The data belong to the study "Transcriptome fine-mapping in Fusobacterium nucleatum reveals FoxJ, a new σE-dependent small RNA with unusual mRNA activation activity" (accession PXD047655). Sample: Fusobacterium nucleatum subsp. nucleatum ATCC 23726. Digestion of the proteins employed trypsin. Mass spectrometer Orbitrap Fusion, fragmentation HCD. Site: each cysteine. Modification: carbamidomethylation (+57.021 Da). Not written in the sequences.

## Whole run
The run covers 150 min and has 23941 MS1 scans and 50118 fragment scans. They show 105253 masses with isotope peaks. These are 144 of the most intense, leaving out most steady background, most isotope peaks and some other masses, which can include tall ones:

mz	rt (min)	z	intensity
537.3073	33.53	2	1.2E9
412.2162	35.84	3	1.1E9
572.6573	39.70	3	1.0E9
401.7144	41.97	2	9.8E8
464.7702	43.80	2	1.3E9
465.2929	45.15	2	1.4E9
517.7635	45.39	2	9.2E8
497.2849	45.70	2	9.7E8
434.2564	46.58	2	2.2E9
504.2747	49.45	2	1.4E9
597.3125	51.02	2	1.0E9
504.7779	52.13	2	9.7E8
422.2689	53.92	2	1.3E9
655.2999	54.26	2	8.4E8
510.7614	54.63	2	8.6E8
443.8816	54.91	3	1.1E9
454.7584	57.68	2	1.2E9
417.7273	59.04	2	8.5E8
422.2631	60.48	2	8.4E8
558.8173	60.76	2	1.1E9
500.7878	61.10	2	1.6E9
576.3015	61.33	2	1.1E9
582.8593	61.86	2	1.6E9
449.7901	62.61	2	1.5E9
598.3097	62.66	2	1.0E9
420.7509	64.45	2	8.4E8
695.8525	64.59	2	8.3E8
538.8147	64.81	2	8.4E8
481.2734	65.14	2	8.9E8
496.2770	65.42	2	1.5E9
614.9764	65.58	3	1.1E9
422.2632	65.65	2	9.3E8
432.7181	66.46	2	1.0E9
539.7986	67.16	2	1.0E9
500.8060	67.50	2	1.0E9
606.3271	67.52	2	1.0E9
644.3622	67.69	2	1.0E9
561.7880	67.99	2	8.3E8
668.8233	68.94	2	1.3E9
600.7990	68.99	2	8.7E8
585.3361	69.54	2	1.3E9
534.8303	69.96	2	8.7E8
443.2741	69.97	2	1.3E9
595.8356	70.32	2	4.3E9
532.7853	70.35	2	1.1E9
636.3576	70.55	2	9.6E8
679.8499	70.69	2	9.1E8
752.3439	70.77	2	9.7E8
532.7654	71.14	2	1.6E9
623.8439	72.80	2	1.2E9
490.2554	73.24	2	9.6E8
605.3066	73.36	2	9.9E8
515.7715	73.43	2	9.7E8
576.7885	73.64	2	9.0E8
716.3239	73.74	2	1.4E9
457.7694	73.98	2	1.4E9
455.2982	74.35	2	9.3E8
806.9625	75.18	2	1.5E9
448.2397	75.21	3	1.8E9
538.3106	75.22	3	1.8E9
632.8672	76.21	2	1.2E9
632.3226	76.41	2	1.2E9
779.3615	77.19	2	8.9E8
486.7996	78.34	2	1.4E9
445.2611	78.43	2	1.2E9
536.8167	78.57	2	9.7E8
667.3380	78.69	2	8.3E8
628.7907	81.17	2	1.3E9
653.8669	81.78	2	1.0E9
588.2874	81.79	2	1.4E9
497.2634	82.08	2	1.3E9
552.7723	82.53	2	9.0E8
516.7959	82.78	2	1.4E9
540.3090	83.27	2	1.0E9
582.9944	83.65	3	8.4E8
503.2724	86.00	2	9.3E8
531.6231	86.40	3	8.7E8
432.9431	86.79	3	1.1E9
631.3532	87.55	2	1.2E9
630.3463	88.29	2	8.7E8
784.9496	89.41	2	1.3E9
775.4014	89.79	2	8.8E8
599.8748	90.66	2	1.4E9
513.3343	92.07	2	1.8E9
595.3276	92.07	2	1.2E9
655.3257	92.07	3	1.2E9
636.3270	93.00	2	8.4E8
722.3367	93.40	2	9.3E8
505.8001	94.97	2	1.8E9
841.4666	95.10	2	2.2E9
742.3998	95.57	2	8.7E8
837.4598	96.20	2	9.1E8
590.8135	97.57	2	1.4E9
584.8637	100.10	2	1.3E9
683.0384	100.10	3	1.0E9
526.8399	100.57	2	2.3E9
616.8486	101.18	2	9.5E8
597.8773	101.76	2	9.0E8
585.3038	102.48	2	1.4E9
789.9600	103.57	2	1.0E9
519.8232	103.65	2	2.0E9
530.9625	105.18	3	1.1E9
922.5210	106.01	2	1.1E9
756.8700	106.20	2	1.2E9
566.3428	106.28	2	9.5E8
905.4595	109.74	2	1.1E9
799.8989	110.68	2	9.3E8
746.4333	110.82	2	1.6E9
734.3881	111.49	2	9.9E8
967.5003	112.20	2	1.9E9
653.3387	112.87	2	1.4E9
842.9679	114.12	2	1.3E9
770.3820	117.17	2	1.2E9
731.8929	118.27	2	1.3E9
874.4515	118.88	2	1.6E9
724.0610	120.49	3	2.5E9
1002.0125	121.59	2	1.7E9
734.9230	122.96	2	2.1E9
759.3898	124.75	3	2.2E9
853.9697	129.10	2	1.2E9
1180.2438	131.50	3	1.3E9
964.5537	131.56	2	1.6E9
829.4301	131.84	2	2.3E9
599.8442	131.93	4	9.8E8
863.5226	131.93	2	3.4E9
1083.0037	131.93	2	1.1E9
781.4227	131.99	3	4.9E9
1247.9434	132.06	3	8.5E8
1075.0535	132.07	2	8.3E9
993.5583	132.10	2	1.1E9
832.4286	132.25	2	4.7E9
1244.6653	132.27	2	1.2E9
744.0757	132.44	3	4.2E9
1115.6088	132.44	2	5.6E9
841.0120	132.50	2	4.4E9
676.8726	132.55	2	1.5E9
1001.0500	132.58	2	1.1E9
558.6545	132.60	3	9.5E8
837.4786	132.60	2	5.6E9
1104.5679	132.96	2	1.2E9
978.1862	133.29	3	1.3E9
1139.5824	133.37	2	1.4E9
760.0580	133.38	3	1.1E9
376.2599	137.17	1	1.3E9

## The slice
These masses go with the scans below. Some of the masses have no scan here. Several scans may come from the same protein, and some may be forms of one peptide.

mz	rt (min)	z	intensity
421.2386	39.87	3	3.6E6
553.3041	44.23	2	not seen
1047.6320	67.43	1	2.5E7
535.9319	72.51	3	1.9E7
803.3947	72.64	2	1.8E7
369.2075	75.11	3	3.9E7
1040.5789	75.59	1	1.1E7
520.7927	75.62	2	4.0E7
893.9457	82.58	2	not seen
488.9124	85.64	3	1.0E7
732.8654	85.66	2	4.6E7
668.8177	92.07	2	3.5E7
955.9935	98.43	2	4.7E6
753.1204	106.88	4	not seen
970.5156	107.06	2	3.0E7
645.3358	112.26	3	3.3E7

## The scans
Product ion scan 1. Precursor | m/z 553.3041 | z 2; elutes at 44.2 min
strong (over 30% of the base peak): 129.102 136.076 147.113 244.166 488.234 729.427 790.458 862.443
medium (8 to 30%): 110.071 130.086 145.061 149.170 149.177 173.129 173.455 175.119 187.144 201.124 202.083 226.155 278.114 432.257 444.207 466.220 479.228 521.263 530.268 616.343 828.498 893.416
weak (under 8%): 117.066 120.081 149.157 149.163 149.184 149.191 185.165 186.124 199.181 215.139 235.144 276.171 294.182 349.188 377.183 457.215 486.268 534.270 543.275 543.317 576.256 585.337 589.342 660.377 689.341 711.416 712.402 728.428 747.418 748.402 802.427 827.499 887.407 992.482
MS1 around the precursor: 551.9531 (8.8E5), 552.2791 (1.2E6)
Likeliest peptide: GGYVLTRDPK [99%]
Source protein: Transcriptional regulator, Rrf2 family (HMPREF0397_1568, D5RED3)
Fragment annotation: 147.113 -> y1, 244.166 -> y2, 616.343 -> y5, 729.427 -> y6, 828.498 -> y7, 278.114 -> b3, 377.183 -> b4, 747.418 -> b7, 862.443 -> b8, 129.102 -> y1-H2O, 130.086 -> y1-NH3, 226.155 -> y2-H2O, 711.416 -> y6-H2O, 712.402 -> y6-NH3, 349.188 -> a4, 187.144 -> internal LT-CO, 215.139 -> internal LT, 486.268 -> internal LTRD, 136.076 -> imm Y

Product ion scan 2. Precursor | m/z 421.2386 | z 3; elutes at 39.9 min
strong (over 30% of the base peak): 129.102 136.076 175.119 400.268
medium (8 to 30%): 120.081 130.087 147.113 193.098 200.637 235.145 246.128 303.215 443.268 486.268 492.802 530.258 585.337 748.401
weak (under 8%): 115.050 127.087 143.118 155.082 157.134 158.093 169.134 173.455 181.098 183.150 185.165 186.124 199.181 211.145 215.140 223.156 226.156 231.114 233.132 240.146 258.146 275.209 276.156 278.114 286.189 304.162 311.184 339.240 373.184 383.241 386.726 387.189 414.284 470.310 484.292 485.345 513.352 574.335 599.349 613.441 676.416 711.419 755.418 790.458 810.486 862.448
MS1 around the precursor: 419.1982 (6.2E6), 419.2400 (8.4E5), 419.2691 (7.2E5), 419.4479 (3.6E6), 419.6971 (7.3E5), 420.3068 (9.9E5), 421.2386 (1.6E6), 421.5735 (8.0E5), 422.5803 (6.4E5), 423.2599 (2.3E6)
Relative to scan 1, the neutral mass is about 156.10 Da heavier. Recurring here: scan 1's b3 and b8. Moved by the same mass: that scan's y1 to 303.215 (y2 here), y2 to 400.268 (y3 here).
Likeliest peptide: GGYVLTRDPKR [99%]
Source protein: Transcriptional regulator, Rrf2 family (HMPREF0397_1568, D5RED3)
Fragment annotation: 175.119 -> y1, 303.215 -> y2, 400.268 -> y3, 200.637 -> y3²⁺, 386.726 -> y6²⁺, 443.268 -> y7²⁺, 492.802 -> y8²⁺, 574.335 -> y9²⁺, 115.050 -> b2, 278.114 -> b3, 862.448 -> b8, 158.093 -> y1-NH3, 286.189 -> y2-NH3, 383.241 -> y3-NH3, 755.418 -> y6-NH3, 484.292 -> y8-NH3²⁺, 215.140 -> internal LT, 226.156 -> internal PK, 373.184 -> internal TRD, 470.310 -> internal VLTR, 486.268 -> internal LTRD, 136.076 -> imm Y

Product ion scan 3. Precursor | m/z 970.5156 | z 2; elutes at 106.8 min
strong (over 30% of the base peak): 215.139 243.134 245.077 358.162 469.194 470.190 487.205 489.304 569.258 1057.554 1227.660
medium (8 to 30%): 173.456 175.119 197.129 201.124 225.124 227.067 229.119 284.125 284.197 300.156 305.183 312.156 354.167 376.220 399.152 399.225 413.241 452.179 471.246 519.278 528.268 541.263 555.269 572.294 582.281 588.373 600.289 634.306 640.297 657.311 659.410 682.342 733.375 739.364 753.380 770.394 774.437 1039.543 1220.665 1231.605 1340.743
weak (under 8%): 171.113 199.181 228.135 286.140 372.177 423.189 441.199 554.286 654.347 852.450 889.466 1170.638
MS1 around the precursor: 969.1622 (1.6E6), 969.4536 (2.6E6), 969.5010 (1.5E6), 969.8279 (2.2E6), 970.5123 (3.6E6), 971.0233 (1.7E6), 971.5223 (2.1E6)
Likeliest peptide: EIEDIIGLPADDAVLASAK [50%]; alternatively EIEDIIGIPADDAVLASAK [50%]
Source protein: Elongation factor 4 (lepA, Q8RFD1)
Fragment annotation (best match): 305.183 -> y3, 376.220 -> y4, 489.304 -> y5, 588.373 -> y6, 659.410 -> y7, 774.437 -> y8, 889.466 -> y9, 1057.554 -> y11, 1170.638 -> y12, 1227.660 -> y13, 1340.743 -> y14, 243.134 -> b2, 372.177 -> b3, 487.205 -> b4, 600.289 -> b5, 770.394 -> b7, 201.124 -> y2-NH3, 1039.543 -> y11-H2O, 225.124 -> b2-H2O, 354.167 -> b3-H2O, 469.194 -> b4-H2O, 582.281 -> b5-H2O, 215.139 -> a2, 572.294 -> a5, 171.113 -> internal IG, 227.067 -> internal ED-H2O, 229.119 -> internal DI, 245.077 -> internal ED, 284.125 -> internal PAD, 284.197 -> internal IIG, 286.140 -> internal DAV, 358.162 -> internal IED, 399.152 -> internal PADD, 399.225 -> internal DIIG, 470.190 -> internal PADDA, 471.246 -> internal IEDI, 569.258 -> internal PADDAV

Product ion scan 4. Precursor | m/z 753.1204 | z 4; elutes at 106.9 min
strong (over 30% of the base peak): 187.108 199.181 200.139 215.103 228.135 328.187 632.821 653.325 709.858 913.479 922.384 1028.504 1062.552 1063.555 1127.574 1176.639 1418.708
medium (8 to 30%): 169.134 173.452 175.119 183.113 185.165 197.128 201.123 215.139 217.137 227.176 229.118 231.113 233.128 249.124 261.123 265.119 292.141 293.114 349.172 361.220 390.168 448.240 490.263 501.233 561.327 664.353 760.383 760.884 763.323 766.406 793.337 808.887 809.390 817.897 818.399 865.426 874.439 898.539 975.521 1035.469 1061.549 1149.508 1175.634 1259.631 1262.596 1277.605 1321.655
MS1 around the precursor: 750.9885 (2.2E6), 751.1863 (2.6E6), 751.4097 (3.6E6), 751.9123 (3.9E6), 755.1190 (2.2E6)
Likeliest peptide: AKN(+0.98)GEEYELNLIDTPGHVDFIYEVSR [95%]
Source protein: Elongation factor 4 (lepA, Q8RFD1)
Fragment annotation: 175.119 -> y1, 361.220 -> y3, 490.263 -> y4, 653.325 -> y5, 766.406 -> y6, 913.479 -> y7, 1028.504 -> y8, 1127.574 -> y9, 632.821 -> y10²⁺, 1321.655 -> y11, 1418.708 -> y12, 709.858 -> y12²⁺, 760.383 -> y13²⁺, 817.897 -> y14²⁺, 874.439 -> y15²⁺, 200.139 -> b2, 501.233 -> b5, 793.337 -> b7, 922.384 -> b8, 1035.469 -> b9, 1149.508 -> b10, 1262.596 -> b11, 448.240 -> y7-H2O²⁺, 808.887 -> y14-H2O²⁺, 809.390 -> y14-NH3²⁺, 865.426 -> y15-H2O²⁺, 183.113 -> b2-NH3, 187.108 -> internal VS, 199.181 -> internal LI-CO, 201.123 -> internal ID-CO, 215.103 -> internal VD, 227.176 -> internal LI, 228.135 -> internal LN, 229.118 -> internal ID, 265.119 -> internal EY-CO, 292.141 -> internal PGH, 293.114 -> internal EY, 760.884 -> y13²⁺ M+1, 818.399 -> y14²⁺ M+1

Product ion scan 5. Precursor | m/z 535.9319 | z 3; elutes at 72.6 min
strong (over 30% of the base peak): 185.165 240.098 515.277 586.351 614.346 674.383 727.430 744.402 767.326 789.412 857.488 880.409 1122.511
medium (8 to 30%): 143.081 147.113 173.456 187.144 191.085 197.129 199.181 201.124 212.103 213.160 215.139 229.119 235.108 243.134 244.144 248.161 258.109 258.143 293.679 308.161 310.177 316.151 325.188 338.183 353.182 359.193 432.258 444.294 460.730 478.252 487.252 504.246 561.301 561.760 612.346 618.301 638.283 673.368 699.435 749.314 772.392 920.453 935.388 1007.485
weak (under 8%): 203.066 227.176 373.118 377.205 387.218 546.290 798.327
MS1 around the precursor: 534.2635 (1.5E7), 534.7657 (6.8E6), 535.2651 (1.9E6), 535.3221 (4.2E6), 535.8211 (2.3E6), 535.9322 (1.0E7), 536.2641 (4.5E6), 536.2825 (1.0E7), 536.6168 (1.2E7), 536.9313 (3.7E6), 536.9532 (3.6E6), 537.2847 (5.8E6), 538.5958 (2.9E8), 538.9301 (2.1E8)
Likeliest peptide: EQILDSMDLEREK [99%]
Source protein: Elongation factor 4 (lepA, Q8RFD1)
Fragment annotation: 147.113 -> y1, 432.258 -> y3, 561.301 -> y4, 674.383 -> y5, 789.412 -> y6, 920.453 -> y7, 460.730 -> y7²⁺, 1007.485 -> y8, 504.246 -> y8²⁺, 1122.511 -> y9, 561.760 -> y9²⁺, 618.301 -> y10²⁺, 258.109 -> b2, 258.143 -> y2-H2O, 772.392 -> y6-NH3, 240.098 -> b2-H2O, 353.182 -> b3-H2O, 316.151 -> internal LDS
Probably co-isolated: MRVQVILECTETK, charge 3, m/z 536.28; its peaks: 248.161 -> y2, 377.205 -> y3, 387.218 -> b3, 478.252 -> y4, 515.277 -> b4, 614.346 -> b5, 638.283 -> y5, 727.430 -> b6, 767.326 -> y6, 880.409 -> y7

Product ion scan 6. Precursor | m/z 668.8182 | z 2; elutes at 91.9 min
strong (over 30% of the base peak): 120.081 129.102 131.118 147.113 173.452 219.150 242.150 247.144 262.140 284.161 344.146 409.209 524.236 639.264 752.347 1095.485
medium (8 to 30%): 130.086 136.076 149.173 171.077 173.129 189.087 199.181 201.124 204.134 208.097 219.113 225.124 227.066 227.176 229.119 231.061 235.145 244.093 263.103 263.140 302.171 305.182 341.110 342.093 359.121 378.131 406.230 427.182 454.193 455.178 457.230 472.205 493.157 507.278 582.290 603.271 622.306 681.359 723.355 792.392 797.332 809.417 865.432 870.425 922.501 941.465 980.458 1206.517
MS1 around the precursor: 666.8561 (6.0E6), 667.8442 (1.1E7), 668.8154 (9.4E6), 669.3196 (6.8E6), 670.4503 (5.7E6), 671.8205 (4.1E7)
Likeliest peptide: IQDDLLDDFDK [99%]
Source protein: Transcriptional regulator, Rrf2 family (HMPREF0397_1568, D5RED3)
Fragment annotation: 147.113 -> y1, 262.140 -> y2, 409.209 -> y3, 524.236 -> y4, 639.264 -> y5, 752.347 -> y6, 865.432 -> y7, 980.458 -> y8, 1095.485 -> y9, 242.150 -> b2, 472.205 -> b4, 129.102 -> y1-H2O, 130.086 -> y1-NH3, 1206.517 -> y10-NH3, 603.271 -> y10-H2O²⁺, 225.124 -> b2-NH3, 454.193 -> b4-H2O, 455.178 -> b4-NH3, 199.181 -> internal LL-CO, 201.124 -> internal DL-CO, 227.176 -> internal LL, 229.119 -> internal DL, 231.061 -> internal DD, 244.093 -> internal QD, 263.103 -> internal DF, 344.146 -> internal DDL, 359.121 -> internal QDD, 378.131 -> internal DDF, 457.230 -> internal DDLL, 493.157 -> internal DDFD, 120.081 -> imm F

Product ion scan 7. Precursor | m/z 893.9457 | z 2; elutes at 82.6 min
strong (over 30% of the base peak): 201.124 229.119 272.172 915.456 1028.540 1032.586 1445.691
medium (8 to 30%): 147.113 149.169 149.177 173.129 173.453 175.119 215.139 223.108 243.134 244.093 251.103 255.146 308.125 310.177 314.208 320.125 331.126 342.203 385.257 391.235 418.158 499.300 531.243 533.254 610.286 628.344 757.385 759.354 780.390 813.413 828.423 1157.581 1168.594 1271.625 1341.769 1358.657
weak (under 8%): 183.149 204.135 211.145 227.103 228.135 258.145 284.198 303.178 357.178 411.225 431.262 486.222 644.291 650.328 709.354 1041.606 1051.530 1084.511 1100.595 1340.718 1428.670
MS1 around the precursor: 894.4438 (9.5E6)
Likeliest peptide: DIISSNEISAEENIPR [99%]
Source protein: Transcriptional regulator, Rrf2 family (HMPREF0397_1568, D5RED3)
Fragment annotation: 175.119 -> y1, 272.172 -> y2, 385.257 -> y3, 499.300 -> y4, 628.344 -> y5, 757.385 -> y6, 828.423 -> y7, 915.456 -> y8, 1028.540 -> y9, 1157.581 -> y10, 1271.625 -> y11, 1358.657 -> y12, 1445.691 -> y13, 229.119 -> b2, 342.203 -> b3, 759.354 -> b7, 255.146 -> y2-NH3, 1428.670 -> y13-NH3, 411.225 -> b4-H2O, 201.124 -> a2, 314.208 -> a3, 183.149 -> internal IP-CO, 211.145 -> internal IP, 215.139 -> internal EI-CO, 228.135 -> internal NI, 243.134 -> internal EI, 244.093 -> internal NE, 331.126 -> internal SNE, 357.178 -> internal NEI, 418.158 -> internal SSNE, 486.222 -> internal EENI

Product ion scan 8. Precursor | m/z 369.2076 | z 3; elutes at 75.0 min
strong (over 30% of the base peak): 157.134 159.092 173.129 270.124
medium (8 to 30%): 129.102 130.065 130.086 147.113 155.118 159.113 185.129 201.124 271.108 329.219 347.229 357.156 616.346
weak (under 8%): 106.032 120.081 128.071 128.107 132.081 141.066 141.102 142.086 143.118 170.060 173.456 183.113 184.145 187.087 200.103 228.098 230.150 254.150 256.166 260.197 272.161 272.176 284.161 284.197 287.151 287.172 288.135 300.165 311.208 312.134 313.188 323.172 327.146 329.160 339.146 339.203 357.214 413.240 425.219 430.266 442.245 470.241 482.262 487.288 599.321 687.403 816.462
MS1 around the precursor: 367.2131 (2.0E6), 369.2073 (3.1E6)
Likeliest peptide: GGYVLTRDPK [60%]; alternatively other [40%]
Source protein: Transcriptional regulator, Rrf2 family (HMPREF0397_1568, D5RED3), if the peptide is right
Fragment annotation: 147.113 -> y1, 616.346 -> y5, 129.102 -> y1-H2O, 130.086 -> y1-NH3, 599.321 -> y5-NH3, 300.165 -> y5-NH3²⁺

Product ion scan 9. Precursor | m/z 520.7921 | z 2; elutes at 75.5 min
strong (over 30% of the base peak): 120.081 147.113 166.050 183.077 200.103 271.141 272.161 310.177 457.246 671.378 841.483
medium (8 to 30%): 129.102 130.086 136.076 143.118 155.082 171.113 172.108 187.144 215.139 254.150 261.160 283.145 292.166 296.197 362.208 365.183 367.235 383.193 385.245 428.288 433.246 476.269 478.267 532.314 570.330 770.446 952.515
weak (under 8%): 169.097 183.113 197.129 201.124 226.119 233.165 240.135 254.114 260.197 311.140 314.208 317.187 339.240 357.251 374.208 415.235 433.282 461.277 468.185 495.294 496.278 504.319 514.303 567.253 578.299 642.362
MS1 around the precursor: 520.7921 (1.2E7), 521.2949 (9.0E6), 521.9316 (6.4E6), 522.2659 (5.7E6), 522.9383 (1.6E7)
Likeliest peptide: AQAVTLFYK [99%]
Source protein: Elongation factor 4 (lepA, Q8RFD1)
Fragment annotation: 147.113 -> y1, 310.177 -> y2, 457.246 -> y3, 570.330 -> y4, 671.378 -> y5, 770.446 -> y6, 841.483 -> y7, 200.103 -> b2, 271.141 -> b3, 129.102 -> y1-H2O, 130.086 -> y1-NH3, 292.166 -> y2-H2O, 952.515 -> y8-NH3, 476.269 -> y8-H2O²⁺, 183.077 -> b2-NH3, 254.114 -> b3-NH3, 172.108 -> a2, 143.118 -> internal AV-CO, 171.113 -> internal AV, 183.113 -> internal VT-H2O, 187.144 -> internal TL-CO, 197.129 -> internal TL-H2O, 201.124 -> internal VT, 215.139 -> internal TL, 233.165 -> internal LF-CO, 254.150 -> internal AVT-H2O, 261.160 -> internal LF, 272.161 -> internal AVT, 283.145 -> internal FY-CO, 296.197 -> internal VTL-H2O, 311.140 -> internal FY, 314.208 -> internal VTL, 362.208 -> internal TLF, 385.245 -> internal AVTL, 461.277 -> internal VTLF, 120.081 -> imm F, 136.076 -> imm Y

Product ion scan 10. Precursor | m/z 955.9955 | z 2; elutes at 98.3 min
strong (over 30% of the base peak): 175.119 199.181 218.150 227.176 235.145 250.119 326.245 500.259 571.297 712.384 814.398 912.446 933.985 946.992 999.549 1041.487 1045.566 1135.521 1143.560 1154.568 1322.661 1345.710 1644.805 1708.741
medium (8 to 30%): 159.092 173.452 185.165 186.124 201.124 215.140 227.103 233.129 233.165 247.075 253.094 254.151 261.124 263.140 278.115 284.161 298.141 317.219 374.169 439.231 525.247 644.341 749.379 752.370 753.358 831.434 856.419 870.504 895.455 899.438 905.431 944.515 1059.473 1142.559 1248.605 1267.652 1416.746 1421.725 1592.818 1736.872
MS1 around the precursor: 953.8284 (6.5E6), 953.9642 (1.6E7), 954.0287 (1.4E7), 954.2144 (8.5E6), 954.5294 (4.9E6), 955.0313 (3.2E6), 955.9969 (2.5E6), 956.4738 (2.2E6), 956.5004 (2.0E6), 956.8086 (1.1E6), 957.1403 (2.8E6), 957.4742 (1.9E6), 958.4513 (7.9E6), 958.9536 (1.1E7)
Likeliest peptide: STIADRLLEYTGTVSER [99%]
Source protein: Elongation factor 4 (lepA, Q8RFD1)
Fragment annotation: 175.119 -> y1, 749.379 -> y7, 912.446 -> y8, 1041.487 -> y9, 1154.568 -> y10, 1267.652 -> y11, 712.384 -> y12²⁺, 644.341 -> b6, 870.504 -> b8, 999.549 -> b9, 1421.725 -> b13, 1736.872 -> b16, 374.169 -> y3-NH3, 284.161 -> b3-H2O, 946.992 -> precursor-H2O²⁺

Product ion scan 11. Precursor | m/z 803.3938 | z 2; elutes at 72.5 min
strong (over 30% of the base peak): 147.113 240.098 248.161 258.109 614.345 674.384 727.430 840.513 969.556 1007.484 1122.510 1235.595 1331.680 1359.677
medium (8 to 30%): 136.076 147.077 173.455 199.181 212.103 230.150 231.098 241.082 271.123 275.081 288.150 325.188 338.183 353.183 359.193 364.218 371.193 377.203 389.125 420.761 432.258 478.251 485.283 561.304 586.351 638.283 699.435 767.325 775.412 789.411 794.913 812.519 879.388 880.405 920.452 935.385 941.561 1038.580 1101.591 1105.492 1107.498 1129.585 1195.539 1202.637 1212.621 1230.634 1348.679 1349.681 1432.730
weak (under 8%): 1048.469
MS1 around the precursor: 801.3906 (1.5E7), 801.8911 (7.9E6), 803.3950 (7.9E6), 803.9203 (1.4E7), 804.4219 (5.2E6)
Same neutral mass as scan 5, at another charge and at about the same time. The peaks in common include scan 5's y1, y3, y4, y5, y6, y7, y8 and y9.
Likeliest peptide: EQILDSMDLEREK [99%]
Source protein: Elongation factor 4 (lepA, Q8RFD1)
Fragment annotation: 147.113 -> y1, 432.258 -> y3, 561.304 -> y4, 674.384 -> y5, 789.411 -> y6, 920.452 -> y7, 1007.484 -> y8, 1122.510 -> y9, 1235.595 -> y10, 1348.679 -> y11, 258.109 -> b2, 371.193 -> b3, 1105.492 -> y9-NH3, 240.098 -> b2-H2O, 241.082 -> b2-NH3, 353.183 -> b3-H2O, 1349.681 -> y11 M+1
Probably co-isolated: MRVQVILECTETK, charge 2, m/z 803.92; its peaks: 248.161 -> y2, 288.150 -> b2, 377.203 -> y3, 478.251 -> y4, 614.345 -> b5, 638.283 -> y5, 727.430 -> b6, 767.325 -> y6, 840.513 -> b7, 880.405 -> y7, 969.556 -> b8, 1129.585 -> b9, 1230.634 -> b10, 1359.677 -> b11

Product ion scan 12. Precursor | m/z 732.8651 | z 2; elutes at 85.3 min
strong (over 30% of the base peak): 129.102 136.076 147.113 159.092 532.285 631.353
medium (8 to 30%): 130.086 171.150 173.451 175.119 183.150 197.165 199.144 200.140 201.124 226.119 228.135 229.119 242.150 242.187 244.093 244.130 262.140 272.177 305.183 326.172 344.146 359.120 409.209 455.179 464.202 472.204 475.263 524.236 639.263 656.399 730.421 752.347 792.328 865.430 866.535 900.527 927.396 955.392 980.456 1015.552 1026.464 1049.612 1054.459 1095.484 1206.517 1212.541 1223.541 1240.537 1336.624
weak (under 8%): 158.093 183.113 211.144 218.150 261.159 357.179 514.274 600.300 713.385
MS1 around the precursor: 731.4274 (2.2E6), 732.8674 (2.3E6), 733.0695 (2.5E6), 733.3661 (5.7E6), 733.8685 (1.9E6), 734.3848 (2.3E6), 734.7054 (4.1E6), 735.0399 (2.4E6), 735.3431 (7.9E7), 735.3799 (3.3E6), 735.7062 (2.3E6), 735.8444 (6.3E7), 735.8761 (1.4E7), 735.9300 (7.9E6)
Against scan 6, this peptide measures about 128.09 Da heavier. Recurring here: scan 6's y2, y3, y4, y5, y6, y7, y8 and y9. Moved by the same mass: scan 6's b4 to 600.300 (b5 here).
Likeliest peptide: KIQDDLLDDFDK [99%]
Source protein: Transcriptional regulator, Rrf2 family (HMPREF0397_1568, D5RED3)
Fragment annotation: 147.113 -> y1, 262.140 -> y2, 409.209 -> y3, 524.236 -> y4, 639.263 -> y5, 752.347 -> y6, 865.430 -> y7, 980.456 -> y8, 1095.484 -> y9, 1223.541 -> y10, 1336.624 -> y11, 242.187 -> b2, 600.300 -> b5, 713.385 -> b6, 129.102 -> y1-H2O, 130.086 -> y1-NH3, 244.130 -> y2-H2O, 1206.517 -> y10-NH3, 344.146 -> internal DDL, 357.179 -> internal IQD, 359.120 -> internal QDD, 472.204 -> internal IQDD

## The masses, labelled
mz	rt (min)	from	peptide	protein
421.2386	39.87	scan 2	GGYVLTRDPKR	Transcriptional regulator, Rrf2 family (D5RED3)
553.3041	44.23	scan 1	GGYVLTRDPK	Transcriptional regulator, Rrf2 family (D5RED3)
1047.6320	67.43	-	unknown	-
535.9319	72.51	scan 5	EQILDSMDLEREK	lepA
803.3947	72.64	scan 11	EQILDSMDLEREK	lepA
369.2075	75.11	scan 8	GGYVLTRDPK (uncertain)	Transcriptional regulator, Rrf2 family (D5RED3), if the peptide is right
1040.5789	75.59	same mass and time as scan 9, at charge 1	AQAVTLFYK	lepA
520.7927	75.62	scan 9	AQAVTLFYK	lepA
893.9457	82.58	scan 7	DIISSNEISAEENIPR	Transcriptional regulator, Rrf2 family (D5RED3)
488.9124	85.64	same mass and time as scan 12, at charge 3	KIQDDLLDDFDK	Transcriptional regulator, Rrf2 family (D5RED3)
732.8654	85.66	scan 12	KIQDDLLDDFDK	Transcriptional regulator, Rrf2 family (D5RED3)
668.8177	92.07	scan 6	IQDDLLDDFDK	Transcriptional regulator, Rrf2 family (D5RED3)
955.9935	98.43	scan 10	STIADRLLEYTGTVSER	lepA
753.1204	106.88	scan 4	AKN(+0.98)GEEYELNLIDTPGHVDFIYEVSR	lepA
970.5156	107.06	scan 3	EIEDIIGLPADDAVLASAK (I or L uncertain)	lepA
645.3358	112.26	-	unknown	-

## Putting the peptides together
- Scans 1, 2, 6, 7 and 12: 5 peptides of Transcriptional regulator, Rrf2 family (HMPREF0397_1568, D5RED3). These scans cover residues 24-39, 63-73 and 114-125 of its 140 residues. Scan 8 may belong here too.
- Scans 3, 4, 5, 9, 10 and 11: 5 peptides of Elongation factor 4 (lepA, Q8RFD1). These scans cover residues 24-40, 44-56, 62-96 and 152-170 of its 604 residues.